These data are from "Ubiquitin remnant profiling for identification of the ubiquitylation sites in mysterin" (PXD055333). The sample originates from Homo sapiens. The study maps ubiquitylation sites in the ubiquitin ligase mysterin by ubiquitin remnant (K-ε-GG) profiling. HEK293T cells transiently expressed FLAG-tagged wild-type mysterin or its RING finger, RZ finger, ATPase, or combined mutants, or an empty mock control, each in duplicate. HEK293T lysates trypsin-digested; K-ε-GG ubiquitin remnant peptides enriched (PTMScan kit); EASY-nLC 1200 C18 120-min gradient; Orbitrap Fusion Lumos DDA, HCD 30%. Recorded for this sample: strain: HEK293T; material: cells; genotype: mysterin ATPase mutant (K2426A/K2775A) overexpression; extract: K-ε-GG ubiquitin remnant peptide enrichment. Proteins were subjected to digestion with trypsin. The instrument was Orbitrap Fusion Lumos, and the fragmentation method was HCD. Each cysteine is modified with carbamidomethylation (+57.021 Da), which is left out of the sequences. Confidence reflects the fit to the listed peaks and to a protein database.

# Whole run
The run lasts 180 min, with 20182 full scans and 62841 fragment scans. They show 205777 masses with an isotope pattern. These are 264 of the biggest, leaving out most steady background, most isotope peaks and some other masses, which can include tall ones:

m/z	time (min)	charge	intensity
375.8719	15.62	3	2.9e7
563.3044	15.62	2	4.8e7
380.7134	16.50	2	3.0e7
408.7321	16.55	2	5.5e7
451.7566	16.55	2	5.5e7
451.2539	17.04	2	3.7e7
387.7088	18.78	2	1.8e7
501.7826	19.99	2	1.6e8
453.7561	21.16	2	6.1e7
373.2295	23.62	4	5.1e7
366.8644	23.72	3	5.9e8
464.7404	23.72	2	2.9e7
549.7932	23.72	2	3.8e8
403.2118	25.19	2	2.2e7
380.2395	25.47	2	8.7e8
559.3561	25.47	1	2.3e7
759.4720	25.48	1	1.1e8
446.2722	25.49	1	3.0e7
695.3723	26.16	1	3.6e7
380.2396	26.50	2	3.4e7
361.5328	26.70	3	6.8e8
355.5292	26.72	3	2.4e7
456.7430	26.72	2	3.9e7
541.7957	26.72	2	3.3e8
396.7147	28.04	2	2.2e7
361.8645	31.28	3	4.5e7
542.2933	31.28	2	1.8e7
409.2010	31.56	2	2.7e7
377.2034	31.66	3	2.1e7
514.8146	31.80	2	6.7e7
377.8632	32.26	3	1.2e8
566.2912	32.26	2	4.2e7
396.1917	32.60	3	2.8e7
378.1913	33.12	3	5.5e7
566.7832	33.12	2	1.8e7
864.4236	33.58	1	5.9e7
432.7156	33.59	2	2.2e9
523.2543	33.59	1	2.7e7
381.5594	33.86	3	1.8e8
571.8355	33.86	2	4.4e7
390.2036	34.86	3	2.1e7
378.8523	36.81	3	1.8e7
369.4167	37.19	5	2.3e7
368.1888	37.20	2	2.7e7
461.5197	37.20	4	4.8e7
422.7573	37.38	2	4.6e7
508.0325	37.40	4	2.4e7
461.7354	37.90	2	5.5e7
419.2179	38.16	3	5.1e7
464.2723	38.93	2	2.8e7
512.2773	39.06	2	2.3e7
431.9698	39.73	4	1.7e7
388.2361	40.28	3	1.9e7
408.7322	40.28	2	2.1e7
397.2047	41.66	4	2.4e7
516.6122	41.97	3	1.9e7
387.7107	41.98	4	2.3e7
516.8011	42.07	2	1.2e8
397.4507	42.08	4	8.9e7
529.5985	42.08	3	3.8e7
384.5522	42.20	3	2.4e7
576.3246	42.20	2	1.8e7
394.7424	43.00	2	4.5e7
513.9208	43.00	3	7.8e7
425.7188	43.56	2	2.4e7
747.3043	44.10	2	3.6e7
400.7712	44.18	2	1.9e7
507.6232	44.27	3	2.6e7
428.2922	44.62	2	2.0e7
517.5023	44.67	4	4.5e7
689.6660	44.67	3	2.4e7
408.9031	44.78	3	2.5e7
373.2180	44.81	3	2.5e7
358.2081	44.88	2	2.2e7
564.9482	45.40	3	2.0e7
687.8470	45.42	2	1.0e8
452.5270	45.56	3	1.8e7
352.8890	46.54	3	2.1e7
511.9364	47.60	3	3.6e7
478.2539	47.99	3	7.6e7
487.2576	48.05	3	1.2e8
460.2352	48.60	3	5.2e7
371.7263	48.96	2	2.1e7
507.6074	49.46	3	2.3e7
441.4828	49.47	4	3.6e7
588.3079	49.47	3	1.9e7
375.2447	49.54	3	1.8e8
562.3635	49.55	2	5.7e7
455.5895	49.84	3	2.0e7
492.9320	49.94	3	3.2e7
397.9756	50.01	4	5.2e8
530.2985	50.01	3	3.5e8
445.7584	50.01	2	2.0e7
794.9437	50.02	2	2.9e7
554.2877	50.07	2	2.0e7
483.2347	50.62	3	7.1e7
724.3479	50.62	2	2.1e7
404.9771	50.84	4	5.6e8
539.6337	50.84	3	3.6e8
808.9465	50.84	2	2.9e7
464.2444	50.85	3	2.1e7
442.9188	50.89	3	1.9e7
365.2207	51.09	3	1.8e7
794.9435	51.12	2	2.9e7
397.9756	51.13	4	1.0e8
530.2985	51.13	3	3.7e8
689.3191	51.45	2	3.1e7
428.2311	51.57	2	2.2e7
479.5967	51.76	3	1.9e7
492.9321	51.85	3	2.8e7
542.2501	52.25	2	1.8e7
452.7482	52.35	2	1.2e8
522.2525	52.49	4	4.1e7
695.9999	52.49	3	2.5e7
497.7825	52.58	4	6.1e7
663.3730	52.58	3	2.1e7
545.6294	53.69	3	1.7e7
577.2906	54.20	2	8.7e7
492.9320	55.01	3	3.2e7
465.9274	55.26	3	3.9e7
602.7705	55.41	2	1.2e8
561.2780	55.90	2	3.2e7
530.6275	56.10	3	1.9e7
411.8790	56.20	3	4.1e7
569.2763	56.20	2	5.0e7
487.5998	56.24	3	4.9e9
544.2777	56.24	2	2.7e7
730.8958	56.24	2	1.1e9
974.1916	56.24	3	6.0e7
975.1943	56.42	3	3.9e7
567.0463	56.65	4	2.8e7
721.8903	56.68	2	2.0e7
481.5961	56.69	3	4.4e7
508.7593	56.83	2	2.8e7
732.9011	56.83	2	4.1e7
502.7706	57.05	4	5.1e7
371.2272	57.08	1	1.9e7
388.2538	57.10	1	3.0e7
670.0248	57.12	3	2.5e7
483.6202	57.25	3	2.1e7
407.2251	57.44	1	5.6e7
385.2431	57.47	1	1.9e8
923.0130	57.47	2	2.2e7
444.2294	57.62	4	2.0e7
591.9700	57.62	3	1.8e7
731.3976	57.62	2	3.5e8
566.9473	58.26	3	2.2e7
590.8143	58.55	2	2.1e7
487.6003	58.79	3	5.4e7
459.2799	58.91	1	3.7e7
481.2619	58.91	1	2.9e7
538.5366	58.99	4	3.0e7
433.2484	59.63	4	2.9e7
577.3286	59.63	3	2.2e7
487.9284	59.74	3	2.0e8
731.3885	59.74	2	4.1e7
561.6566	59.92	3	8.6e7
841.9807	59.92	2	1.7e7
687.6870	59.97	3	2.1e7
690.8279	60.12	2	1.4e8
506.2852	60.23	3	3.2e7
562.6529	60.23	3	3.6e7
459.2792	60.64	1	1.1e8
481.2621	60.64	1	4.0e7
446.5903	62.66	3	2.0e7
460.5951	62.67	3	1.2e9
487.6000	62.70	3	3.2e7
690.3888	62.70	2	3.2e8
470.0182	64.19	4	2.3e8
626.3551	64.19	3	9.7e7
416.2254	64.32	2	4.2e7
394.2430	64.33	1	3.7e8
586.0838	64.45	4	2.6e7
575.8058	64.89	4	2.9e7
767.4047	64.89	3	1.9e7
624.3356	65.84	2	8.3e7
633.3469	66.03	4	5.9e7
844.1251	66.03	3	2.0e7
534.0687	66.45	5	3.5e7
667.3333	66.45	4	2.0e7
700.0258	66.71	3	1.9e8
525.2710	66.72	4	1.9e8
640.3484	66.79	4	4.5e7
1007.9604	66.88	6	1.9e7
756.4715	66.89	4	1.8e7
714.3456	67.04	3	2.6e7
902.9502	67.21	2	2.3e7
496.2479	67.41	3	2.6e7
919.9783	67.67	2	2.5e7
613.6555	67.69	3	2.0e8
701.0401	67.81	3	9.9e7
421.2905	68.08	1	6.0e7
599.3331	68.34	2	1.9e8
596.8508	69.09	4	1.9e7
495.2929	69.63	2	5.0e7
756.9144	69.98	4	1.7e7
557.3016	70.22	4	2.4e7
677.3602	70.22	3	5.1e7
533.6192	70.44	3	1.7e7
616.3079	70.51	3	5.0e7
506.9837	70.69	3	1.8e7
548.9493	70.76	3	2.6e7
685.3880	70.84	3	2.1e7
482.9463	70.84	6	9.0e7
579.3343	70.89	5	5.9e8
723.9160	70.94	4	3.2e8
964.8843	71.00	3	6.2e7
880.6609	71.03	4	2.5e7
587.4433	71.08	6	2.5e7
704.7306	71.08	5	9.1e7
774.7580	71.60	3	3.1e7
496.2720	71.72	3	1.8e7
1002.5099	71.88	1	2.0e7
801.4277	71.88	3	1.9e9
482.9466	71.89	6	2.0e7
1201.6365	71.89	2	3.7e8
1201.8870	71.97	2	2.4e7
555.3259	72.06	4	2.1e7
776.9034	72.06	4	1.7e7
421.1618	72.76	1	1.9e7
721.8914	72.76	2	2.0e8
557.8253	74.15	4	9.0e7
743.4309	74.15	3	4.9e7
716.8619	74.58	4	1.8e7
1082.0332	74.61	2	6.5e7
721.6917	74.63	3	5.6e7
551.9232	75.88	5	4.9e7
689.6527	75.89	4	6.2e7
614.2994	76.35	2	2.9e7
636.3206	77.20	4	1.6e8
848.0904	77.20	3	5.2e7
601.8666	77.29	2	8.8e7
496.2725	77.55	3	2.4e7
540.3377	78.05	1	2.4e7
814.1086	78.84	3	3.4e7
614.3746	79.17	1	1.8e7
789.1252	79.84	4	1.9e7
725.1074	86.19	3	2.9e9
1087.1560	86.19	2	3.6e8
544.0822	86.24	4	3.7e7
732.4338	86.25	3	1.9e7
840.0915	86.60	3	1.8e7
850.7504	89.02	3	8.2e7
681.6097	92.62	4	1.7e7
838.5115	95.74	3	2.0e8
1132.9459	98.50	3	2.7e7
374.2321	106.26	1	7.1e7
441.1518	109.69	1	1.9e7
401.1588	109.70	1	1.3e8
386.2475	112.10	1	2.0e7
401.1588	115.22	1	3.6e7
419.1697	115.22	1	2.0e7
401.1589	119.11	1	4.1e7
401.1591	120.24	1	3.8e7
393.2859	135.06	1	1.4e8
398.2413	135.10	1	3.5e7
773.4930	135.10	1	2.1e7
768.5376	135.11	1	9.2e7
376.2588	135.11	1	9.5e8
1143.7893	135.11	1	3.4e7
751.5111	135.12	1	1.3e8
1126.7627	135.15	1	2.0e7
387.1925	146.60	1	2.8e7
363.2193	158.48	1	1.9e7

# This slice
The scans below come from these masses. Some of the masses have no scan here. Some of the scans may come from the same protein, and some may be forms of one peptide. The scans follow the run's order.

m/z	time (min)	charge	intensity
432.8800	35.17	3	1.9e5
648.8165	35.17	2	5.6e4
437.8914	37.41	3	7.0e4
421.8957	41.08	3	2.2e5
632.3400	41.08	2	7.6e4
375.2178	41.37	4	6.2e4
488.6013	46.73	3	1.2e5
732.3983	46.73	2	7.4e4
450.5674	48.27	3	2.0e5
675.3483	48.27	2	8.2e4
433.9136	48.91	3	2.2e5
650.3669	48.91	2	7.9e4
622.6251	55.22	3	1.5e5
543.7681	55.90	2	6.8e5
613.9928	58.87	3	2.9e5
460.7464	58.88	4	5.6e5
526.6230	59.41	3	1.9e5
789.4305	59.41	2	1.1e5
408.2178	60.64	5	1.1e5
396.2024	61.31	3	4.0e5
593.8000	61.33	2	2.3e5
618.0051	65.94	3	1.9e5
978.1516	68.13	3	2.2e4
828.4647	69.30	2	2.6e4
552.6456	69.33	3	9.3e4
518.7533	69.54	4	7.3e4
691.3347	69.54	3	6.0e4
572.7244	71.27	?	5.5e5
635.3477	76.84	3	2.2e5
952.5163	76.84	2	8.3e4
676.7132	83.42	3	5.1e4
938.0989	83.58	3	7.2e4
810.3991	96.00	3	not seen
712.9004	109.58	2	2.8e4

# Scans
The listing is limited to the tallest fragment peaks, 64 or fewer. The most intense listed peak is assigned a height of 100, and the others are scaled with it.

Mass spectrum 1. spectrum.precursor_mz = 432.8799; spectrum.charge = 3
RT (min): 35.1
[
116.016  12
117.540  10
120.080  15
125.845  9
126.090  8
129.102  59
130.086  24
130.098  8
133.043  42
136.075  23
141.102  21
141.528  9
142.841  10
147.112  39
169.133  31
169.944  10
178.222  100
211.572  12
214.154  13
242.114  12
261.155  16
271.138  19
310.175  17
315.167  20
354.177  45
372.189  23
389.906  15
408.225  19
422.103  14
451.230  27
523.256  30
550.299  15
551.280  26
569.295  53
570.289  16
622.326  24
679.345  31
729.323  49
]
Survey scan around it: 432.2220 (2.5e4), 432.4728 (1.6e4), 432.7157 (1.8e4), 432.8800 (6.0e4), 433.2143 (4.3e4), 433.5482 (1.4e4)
Top candidate: EK(gg)PVCGTTYK
P(correct): 99%
Other possibilities: none
Source protein: Caprin-1 (CAPRIN1, Q14444)
Matched peaks: y(1)-H2O = 129.102 | y(1)-NH3 = 130.086 | imm C(cam) = 133.043 | imm Y = 136.075 | y(1) = 147.112 | y(2) = 310.175 | b(2)-H2O = 354.177 | b(2) = 372.189 | b(3)-H2O = 451.230 | b(4)-H2O = 550.299 | b(4)-NH3 = 551.280 | y(5) = 569.295 | y(6) = 729.323

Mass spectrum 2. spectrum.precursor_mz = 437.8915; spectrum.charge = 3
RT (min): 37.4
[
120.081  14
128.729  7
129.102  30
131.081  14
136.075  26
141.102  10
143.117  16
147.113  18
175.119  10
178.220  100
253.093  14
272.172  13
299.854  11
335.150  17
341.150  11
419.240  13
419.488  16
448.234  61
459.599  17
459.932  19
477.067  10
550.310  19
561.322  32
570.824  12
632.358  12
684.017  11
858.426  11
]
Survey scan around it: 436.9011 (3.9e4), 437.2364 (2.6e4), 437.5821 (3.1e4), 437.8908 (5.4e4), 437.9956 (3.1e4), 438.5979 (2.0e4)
Top candidate: DHAK(gg)NALLCR
P(correct): 99%
Other possibilities: none
Source protein: Proteinase-activated receptor 2 (F2RL1, P55085)
Matched peaks: y(1) = 175.119 | b(2) = 253.093 | y(2) = 335.150 | y(3) = 448.234 | y(4) = 561.322 | y(5) = 632.358

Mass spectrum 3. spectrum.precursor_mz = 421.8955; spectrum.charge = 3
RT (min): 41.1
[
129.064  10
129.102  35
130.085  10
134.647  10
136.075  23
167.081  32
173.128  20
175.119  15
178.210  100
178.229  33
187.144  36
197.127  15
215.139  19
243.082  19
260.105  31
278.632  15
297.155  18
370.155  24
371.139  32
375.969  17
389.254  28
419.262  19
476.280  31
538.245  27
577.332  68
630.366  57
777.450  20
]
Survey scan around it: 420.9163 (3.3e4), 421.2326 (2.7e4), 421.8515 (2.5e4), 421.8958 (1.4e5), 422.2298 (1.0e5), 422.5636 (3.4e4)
Top candidate: QMQVSLTSK(gg)K
P(correct): 98%
Other possibilities: none
Source protein: Proteinase-activated receptor 2 (F2RL1, P55085)
Matched peaks: y(1)-H2O = 129.102 | y(1)-NH3 = 130.085 | b(2)-NH3 = 243.082 | b(2) = 260.105 | b(3)-H2O = 370.155 | b(3)-NH3 = 371.139 | y(2) = 389.254 | y(3) = 476.280 | y(4) = 577.332 | y(6) = 777.450

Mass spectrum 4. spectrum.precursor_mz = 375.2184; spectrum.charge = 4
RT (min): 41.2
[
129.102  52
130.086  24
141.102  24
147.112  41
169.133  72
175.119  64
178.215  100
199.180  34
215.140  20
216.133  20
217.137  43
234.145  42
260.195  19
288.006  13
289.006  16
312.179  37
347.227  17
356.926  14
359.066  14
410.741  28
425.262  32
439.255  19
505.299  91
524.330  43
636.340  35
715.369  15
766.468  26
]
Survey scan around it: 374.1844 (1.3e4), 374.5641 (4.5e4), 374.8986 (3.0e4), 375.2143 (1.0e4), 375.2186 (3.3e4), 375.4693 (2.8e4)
Top candidate: no reliable match

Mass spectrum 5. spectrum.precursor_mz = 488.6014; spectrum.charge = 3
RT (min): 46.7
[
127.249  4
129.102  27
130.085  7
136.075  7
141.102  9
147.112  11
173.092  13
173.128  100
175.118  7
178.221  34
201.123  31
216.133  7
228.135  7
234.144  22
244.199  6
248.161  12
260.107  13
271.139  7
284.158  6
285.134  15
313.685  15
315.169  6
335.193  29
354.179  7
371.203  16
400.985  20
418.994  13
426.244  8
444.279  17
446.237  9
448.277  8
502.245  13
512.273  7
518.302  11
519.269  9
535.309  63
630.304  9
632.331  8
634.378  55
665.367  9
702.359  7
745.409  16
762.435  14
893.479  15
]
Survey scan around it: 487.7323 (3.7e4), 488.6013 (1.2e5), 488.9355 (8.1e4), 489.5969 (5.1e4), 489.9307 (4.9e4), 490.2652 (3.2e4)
Top candidate: TVK(gg)QMQVSLTSK
P(correct): 99%
Other possibilities: none
Source protein: Proteinase-activated receptor 2 (F2RL1, P55085)
Matched peaks: y(1)-H2O = 129.102 | y(1)-NH3 = 130.085 | y(1) = 147.112 | a(2) = 173.128 | b(2) = 201.123 | y(2)-H2O = 216.133 | int QV = 228.135 | y(2) = 234.144 | int QM = 260.107 | int QVS = 315.169 | y(3) = 335.193 | int K(gg)Q = 371.203 | y(4) = 448.277 | int K(gg)QM = 502.245 | y(5) = 535.309 | int K(gg)QMQ = 630.304 | y(6) = 634.378 | b(5) = 702.359 | y(7)-NH3 = 745.409 | y(7) = 762.435 | y(8) = 893.479

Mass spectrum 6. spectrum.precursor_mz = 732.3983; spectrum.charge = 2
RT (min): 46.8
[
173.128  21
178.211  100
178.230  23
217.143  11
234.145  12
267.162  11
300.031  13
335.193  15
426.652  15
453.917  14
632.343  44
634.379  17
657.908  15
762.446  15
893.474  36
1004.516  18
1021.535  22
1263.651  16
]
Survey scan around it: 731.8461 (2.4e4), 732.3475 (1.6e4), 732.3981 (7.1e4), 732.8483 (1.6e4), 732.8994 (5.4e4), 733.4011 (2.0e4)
Same neutral mass as scan 5, at another charge and at about the same time. Shared peaks include scan 5's y(2), y(3), y(6), y(7) and y(8).
Top candidate: TVK(gg)QMQVSLTSK
P(correct): 99%
Other possibilities: none
Source protein: Proteinase-activated receptor 2 (F2RL1, P55085)
Matched peaks: a(2) = 173.128 | y(2) = 234.145 | y(3) = 335.193 | y(10)²⁺ = 632.343 | y(6) = 634.379 | y(7) = 762.446 | y(8) = 893.474 | y(9)-NH3 = 1004.516 | y(9) = 1021.535

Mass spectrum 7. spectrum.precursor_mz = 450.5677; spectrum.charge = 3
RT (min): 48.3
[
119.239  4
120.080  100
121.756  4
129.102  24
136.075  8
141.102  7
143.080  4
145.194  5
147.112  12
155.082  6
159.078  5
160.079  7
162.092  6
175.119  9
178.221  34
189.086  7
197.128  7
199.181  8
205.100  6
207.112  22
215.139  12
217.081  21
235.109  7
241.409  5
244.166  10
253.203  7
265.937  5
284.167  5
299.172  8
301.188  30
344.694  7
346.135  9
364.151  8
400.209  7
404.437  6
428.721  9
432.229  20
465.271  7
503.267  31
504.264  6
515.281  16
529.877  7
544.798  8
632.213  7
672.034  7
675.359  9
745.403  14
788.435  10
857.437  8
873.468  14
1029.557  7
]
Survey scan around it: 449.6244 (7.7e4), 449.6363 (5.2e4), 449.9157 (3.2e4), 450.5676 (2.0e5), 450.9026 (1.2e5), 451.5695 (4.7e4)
Top candidate: FSELQK(gg)AMGPK
P(correct): 99%
Other possibilities: none
Source protein: Serine/threonine-protein phosphatase 2A 65 kDa regulatory subunit A beta isoform (PPP2R1B, P30154)
Matched peaks: imm F = 120.080 | y(1)-H2O = 129.102 | y(1) = 147.112 | int GP = 155.082 | int SE-CO = 189.086 | a(2) = 207.112 | int SE = 217.081 | b(2) = 235.109 | y(2) = 244.166 | y(3) = 301.188 | b(3) = 364.151 | y(7)-NH3²⁺ = 428.721 | y(4) = 432.229 | y(5) = 503.267 | y(6) = 745.403 | y(7) = 873.468

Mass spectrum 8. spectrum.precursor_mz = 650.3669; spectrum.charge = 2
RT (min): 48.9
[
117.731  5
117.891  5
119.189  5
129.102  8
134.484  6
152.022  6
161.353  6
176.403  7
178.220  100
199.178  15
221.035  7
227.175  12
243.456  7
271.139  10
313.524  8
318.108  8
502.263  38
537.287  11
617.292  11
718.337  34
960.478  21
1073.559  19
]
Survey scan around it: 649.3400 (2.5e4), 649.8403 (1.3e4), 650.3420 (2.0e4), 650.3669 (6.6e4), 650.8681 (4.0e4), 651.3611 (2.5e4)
Top candidate: LLLK(gg)TDPTER
P(correct): 99%
Other possibilities: none
Source protein: MAP kinase-activated protein kinase 3 (MAPKAPK3, Q16644)
Matched peaks: a(2) = 199.178 | b(2) = 227.175 | y(4) = 502.263 | y(8)²⁺ = 537.287 | y(5) = 617.292 | y(6) = 718.337 | y(7) = 960.478 | y(8) = 1073.559

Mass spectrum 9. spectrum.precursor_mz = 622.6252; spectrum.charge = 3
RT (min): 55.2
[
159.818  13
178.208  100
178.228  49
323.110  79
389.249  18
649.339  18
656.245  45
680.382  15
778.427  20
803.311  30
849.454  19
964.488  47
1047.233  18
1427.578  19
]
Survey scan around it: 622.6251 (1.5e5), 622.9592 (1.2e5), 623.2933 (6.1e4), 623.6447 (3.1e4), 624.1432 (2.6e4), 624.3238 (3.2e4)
Top candidate: HDAATCFVDAGNAFK(gg)K
P(correct): 85%
Other possibilities: HDAATCFVDAGNAFKK(gg) (5%)
The peaks do not settle the modification site.
Source protein: Alpha-soluble NSF attachment protein (NAPA, P54920)
Matched peaks, taking the likeliest candidate: y(2) = 389.249 | b(6) = 656.245 | y(6) = 778.427 | b(7) = 803.311 | y(7) = 849.454 | y(8) = 964.488

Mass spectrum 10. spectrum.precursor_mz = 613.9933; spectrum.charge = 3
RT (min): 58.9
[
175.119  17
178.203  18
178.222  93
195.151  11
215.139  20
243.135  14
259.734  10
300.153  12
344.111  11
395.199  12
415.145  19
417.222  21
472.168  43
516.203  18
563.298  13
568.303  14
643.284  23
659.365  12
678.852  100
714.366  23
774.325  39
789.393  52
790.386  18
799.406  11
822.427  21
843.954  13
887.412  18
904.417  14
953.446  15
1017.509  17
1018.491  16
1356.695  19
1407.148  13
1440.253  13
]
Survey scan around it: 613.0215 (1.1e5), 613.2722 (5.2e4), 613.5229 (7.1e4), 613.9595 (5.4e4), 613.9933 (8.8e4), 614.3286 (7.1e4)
Top candidate: IEGLAPK(gg)LDPEEMKR
P(correct): 99%
Other possibilities: none
Source protein: Mitochondrial import receptor subunit TOM5 homolog (TOMM5, Q8N4H5)
Matched peaks: y(1) = 175.119 | a(2) = 215.139 | b(2) = 243.135 | b(3) = 300.153 | y(6)²⁺ = 395.199 | y(3)-NH3 = 417.222 | y(4) = 563.298 | y(10)²⁺ = 678.852 | y(11)²⁺ = 714.366 | y(6) = 789.393 | y(7) = 904.417 | y(8) = 1017.509 | y(10) = 1356.695

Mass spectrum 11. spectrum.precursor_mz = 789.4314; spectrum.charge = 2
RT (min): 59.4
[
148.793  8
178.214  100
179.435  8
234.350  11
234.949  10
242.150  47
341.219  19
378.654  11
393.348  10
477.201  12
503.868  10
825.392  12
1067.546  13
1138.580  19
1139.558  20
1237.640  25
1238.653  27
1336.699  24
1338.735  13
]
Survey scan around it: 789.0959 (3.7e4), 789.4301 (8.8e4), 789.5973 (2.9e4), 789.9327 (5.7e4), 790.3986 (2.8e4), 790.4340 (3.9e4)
Top candidate: LQVVAK(gg)DIADTYK
P(correct): 90%
Other possibilities: none
Source protein: Inactive hydroxysteroid dehydrogenase-like protein 1 (HSDL1, Q3SXM5)
Matched peaks: b(2) = 242.150 | b(3) = 341.219 | y(7) = 825.392 | y(8) = 1067.546 | y(9) = 1138.580 | y(10) = 1237.640 | y(10) iso1 = 1238.653 | y(11) = 1336.699

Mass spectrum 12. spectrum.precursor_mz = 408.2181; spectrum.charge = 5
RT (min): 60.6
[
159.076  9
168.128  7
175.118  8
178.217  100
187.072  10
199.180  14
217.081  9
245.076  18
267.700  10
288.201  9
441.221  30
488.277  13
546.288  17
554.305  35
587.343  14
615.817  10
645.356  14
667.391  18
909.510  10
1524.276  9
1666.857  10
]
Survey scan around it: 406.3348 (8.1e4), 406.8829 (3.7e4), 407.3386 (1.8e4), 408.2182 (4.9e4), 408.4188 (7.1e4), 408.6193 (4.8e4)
Top candidate: AADEIEK(gg)EKELLIHER
P(correct): 45%
Other possibilities: AADEIEKEK(gg)ELLIHER (45%)
The peaks do not settle the modification site.
Source protein: Ubiquitin thioesterase otulin (OTULIN, Q96BN8)
Matched peaks, taking the likeliest candidate: y(1) = 175.118 | y(3) = 441.221 | y(4) = 554.305 | y(5) = 667.391 | y(7) = 909.510

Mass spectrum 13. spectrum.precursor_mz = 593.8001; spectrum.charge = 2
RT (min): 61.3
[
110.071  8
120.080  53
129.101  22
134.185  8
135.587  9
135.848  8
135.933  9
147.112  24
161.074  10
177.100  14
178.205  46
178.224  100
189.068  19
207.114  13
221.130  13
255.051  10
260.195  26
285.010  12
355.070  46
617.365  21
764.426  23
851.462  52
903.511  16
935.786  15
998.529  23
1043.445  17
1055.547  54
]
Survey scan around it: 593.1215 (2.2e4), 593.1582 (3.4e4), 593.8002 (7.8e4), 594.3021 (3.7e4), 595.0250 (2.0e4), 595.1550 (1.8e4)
Top candidate: MGFSFK(gg)DIK
P(correct): 99%
Other possibilities: none
Source protein: E3 ubiquitin-protein ligase XIAP (XIAP, P98170)
Matched peaks: imm F = 120.080 | y(1)-H2O = 129.101 | y(1) = 147.112 | a(2) = 161.074 | b(2) = 189.068 | y(2) = 260.195 | y(4) = 617.365 | y(5) = 764.426 | y(6) = 851.462 | y(7) = 998.529 | y(8) = 1055.547

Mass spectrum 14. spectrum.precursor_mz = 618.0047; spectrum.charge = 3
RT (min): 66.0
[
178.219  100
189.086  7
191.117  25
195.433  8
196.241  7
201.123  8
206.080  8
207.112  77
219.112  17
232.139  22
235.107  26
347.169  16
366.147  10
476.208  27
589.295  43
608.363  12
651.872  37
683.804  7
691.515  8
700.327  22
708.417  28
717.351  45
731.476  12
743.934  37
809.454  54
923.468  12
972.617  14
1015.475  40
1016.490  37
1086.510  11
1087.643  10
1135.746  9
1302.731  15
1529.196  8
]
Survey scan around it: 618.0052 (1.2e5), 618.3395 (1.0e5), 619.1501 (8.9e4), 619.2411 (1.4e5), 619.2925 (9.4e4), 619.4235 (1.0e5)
Top candidate: SFMALSQDIQKTIK(gg)K
P(correct): 55%
Other possibilities: SFMALSQDIQK(gg)TIKK (45%)
The peaks do not settle the modification site.
Source protein: Caprin-1 (CAPRIN1, Q14444)
Matched peaks, taking the likeliest candidate: int LS = 201.123 | a(2) = 207.112 | b(2) = 235.107 | b(3) = 366.147 | y(9)²⁺ = 608.363 | y(10)²⁺ = 651.872 | y(11)²⁺ = 708.417 | y(5) = 731.476 | y(12)²⁺ = 743.934 | y(13)²⁺ = 809.454 | y(7) = 972.617 | y(8) = 1087.643 | y(10) = 1302.731

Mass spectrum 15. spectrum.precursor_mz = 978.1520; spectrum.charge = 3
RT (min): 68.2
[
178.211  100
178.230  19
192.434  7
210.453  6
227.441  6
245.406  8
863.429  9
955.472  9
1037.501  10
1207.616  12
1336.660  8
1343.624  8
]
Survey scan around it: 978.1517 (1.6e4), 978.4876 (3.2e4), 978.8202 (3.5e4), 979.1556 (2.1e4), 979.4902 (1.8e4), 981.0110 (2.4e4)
Top candidate: VVECK(gg)PQPCVVSVEGLSSSTTDAQLK
P(correct): 60%
Other possibilities: none
Source protein: RNA-binding protein 33 (RBM33, Q96EV2), if the peptide is right
Matched peaks: b(14)²⁺ = 863.429 | b(7) = 955.472 | y(10) = 1037.501 | y(12) = 1207.616 | y(13) = 1336.660

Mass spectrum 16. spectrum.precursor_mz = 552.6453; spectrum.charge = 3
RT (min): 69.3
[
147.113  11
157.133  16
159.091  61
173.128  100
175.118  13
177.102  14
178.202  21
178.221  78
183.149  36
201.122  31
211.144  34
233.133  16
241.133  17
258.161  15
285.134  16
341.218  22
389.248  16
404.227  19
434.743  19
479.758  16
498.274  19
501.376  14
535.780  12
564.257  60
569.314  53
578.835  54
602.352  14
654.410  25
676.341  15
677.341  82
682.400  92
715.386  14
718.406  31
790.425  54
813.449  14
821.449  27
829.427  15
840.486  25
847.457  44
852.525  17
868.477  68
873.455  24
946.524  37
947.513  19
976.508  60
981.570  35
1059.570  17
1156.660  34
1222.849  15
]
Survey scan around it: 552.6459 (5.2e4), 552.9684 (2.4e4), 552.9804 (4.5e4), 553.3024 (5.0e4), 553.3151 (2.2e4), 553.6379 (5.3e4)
Top candidate: SLGEIPIVESEIK(gg)K
P(correct): 95%
Other possibilities: none
Source protein: Coatomer subunit beta (COPB1, P53618)
Matched peaks: y(1) = 147.113 | a(2) = 173.128 | b(2) = 201.122 | y(2) = 389.248 | y(9)²⁺ = 578.835 | y(5) = 718.406 | y(6)-H2O = 829.427 | y(6) = 847.457 | y(7) = 946.524 | y(9) = 1156.660
Probably mixed in: RVNQAIWLLCTGAR, charge 3, m/z 553.30; its peaks: y(1) = 175.118 | y(4) = 404.227 | y(5) = 564.257 | b(5) = 569.314 | y(6) = 677.341 | b(6) = 682.400 | y(7) = 790.425 | b(7) = 868.477 | y(8) = 976.508 | b(8) = 981.570

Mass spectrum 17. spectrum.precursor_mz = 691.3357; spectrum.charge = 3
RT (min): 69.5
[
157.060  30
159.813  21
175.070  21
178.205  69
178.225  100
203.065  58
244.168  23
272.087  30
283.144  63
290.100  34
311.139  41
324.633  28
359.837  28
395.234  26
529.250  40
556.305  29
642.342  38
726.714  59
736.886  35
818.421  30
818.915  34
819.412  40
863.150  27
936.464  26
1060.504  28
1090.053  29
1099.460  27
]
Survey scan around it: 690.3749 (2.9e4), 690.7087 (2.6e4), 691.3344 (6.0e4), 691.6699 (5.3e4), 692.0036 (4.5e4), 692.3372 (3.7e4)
Top candidate: SDSFYFVDNK(gg)LIMHNK
P(correct): 90%
Other possibilities: none
Source protein: Protein unc-119 homolog B (UNC119B, A6NIH7)
Matched peaks: a(2) = 175.070 | b(2) = 203.065 | b(3)-H2O = 272.087 | b(3) = 290.100 | y(4) = 529.250 | y(8)²⁺ = 556.305 | y(5) = 642.342 | y(11)²⁺ = 736.886 | y(12)²⁺ = 818.421

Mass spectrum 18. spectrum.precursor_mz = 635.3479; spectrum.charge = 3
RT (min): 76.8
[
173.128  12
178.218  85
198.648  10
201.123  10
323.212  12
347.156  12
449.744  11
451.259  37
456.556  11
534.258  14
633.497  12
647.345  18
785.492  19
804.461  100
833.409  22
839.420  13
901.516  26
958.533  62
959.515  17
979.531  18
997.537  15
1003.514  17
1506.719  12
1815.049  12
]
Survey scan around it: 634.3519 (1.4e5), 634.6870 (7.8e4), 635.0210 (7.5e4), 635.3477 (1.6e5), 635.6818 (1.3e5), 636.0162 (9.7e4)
Top candidate: ADIK(gg)QYIGPPSAAAIFK
P(correct): 90%
Other possibilities: none
Source protein: Pachytene checkpoint protein 2 homolog (TRIP13, Q15645)
Matched peaks: y(9)²⁺ = 451.259 | int IK(gg)QY = 647.345 | y(8) = 804.461 | b(6) = 833.409 | y(9) = 901.516 | y(10) = 958.533 | b(8) = 1003.514

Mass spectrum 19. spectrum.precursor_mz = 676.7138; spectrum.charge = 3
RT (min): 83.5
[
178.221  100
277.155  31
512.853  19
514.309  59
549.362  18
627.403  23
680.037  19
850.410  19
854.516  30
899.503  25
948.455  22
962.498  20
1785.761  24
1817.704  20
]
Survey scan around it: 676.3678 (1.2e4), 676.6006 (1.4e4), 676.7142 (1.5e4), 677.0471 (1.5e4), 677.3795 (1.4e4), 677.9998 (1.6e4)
Top candidate: VGSFSQNVELLNLLPK(gg)R
P(correct): 90%
Other possibilities: none
Source protein: Caspase-2 (CASP2, P42575)
Matched peaks: y(3) = 514.309 | y(4) = 627.403 | y(6) = 854.516 | b(9) = 948.455

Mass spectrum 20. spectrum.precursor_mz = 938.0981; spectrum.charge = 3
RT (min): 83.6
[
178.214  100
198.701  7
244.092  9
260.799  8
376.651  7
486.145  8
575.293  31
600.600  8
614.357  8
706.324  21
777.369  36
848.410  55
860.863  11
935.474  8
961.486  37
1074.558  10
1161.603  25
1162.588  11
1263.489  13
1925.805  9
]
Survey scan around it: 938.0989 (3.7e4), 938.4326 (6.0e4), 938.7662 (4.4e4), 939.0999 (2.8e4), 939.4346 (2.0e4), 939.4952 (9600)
Top candidate: NEMNCK(gg)EDQFQLSLLAAMGNTQR
P(correct): 90%
Other possibilities: none
Source protein: Coatomer subunit beta (COPB1, P53618)
Matched peaks: b(2) = 244.092 | y(5) = 575.293 | y(6) = 706.324 | y(7) = 777.369 | y(8) = 848.410 | b(13)-H2O²⁺ = 860.863 | y(9) = 961.486 | y(10) = 1074.558 | y(11) = 1161.603 | b(9) = 1263.489

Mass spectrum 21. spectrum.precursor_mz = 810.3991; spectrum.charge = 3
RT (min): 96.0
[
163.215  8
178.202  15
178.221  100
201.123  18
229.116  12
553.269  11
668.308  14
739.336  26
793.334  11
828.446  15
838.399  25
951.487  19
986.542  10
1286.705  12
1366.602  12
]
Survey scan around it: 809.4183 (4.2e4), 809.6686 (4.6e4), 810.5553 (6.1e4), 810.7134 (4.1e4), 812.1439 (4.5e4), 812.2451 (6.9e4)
Top candidate: DIADTYK(gg)VETDIIVADFSSGR
P(correct): 90%
Other possibilities: none
Source protein: Inactive hydroxysteroid dehydrogenase-like protein 1 (HSDL1, Q3SXM5)
Matched peaks: a(2) = 201.123 | b(2) = 229.116 | y(5) = 553.269 | y(6) = 668.308 | y(7) = 739.336 | y(8) = 838.399 | y(9) = 951.487

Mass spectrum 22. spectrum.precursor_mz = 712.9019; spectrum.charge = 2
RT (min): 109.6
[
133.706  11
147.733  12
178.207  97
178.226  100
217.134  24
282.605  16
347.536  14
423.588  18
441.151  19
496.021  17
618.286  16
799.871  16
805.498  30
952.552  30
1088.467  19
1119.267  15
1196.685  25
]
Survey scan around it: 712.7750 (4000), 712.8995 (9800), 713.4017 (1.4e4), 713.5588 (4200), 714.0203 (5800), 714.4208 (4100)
Top candidate: EVPFFSVLLFAR
P(correct): 90%
Other possibilities: none
Source protein: Ubiquitin thioesterase otulin (OTULIN, Q96BN8)
Matched peaks: y(7) = 805.498 | y(8) = 952.552 | y(10) = 1196.685

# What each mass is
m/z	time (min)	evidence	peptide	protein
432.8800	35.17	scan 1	EK(gg)PVCGTTYK	CAPRIN1
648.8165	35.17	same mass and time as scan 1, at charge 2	EK(gg)PVCGTTYK	CAPRIN1
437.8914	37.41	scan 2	DHAK(gg)NALLCR	F2RL1
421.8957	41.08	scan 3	QMQVSLTSK(gg)K	F2RL1
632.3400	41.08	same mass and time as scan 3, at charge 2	QMQVSLTSK(gg)K	F2RL1
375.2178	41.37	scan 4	unknown	-
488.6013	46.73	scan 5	TVK(gg)QMQVSLTSK	F2RL1
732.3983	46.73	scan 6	TVK(gg)QMQVSLTSK	F2RL1
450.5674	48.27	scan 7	FSELQK(gg)AMGPK	PPP2R1B
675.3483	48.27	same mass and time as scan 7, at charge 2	FSELQK(gg)AMGPK	PPP2R1B
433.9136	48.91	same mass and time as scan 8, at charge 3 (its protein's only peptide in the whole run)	LLLK(gg)TDPTER	MAPKAPK3 (rests on one peptide)
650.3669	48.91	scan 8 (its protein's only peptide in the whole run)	LLLK(gg)TDPTER	MAPKAPK3 (rests on one peptide)
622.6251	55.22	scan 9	HDAATCFVDAGNAFK(gg)K (site uncertain)	NAPA
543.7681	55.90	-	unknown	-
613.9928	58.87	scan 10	IEGLAPK(gg)LDPEEMKR	TOMM5
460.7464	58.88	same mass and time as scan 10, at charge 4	IEGLAPK(gg)LDPEEMKR	TOMM5
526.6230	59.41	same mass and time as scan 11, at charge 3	LQVVAK(gg)DIADTYK	HSDL1
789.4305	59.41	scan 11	LQVVAK(gg)DIADTYK	HSDL1
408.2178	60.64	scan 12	AADEIEK(gg)EKELLIHER (site uncertain)	OTULIN
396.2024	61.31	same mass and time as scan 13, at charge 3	MGFSFK(gg)DIK	XIAP
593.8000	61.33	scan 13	MGFSFK(gg)DIK	XIAP
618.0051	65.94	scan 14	SFMALSQDIQKTIK(gg)K (site uncertain)	CAPRIN1
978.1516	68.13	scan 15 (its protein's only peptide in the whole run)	VVECK(gg)PQPCVVSVEGLSSSTTDAQLK (uncertain)	RBM33, if the peptide is right (rests on one peptide)
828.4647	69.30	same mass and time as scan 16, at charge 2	SLGEIPIVESEIK(gg)K	COPB1
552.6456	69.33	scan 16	SLGEIPIVESEIK(gg)K	COPB1
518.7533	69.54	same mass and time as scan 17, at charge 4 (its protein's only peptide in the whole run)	SDSFYFVDNK(gg)LIMHNK	UNC119B (rests on one peptide)
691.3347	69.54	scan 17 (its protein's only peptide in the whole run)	SDSFYFVDNK(gg)LIMHNK	UNC119B (rests on one peptide)
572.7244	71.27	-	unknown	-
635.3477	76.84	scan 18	ADIK(gg)QYIGPPSAAAIFK	TRIP13
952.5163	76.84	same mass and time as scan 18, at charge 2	ADIK(gg)QYIGPPSAAAIFK	TRIP13
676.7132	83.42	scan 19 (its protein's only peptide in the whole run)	VGSFSQNVELLNLLPK(gg)R	CASP2 (rests on one peptide)
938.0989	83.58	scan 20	NEMNCK(gg)EDQFQLSLLAAMGNTQR	COPB1
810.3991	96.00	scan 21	DIADTYK(gg)VETDIIVADFSSGR	HSDL1
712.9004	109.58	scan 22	EVPFFSVLLFAR	OTULIN

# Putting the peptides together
- Scans 1 and 14: 2 peptides of Caprin-1 (CAPRIN1, Q14444). These scans cover residues 115-129 and 222-231 of its 709 residues.
- Scans 2, 3, 5 and 6: 3 peptides of Proteinase-activated receptor 2 (F2RL1, P55085). These scans cover residues 353-362 and 366-378 of its 397 residues.
- Scans 11 and 21: 2 peptides of Inactive hydroxysteroid dehydrogenase-like protein 1 (HSDL1, Q3SXM5). These scans cover residues 104-130 of its 330 residues.
- Scans 12 and 22: 2 peptides of Ubiquitin thioesterase otulin (OTULIN, Q96BN8). These scans cover residues 58-73 and 252-263 of its 352 residues.
- Scans 16 and 20: 2 peptides of Coatomer subunit beta (COPB1, P53618). These scans cover residues 482-495 and 680-702 of its 953 residues.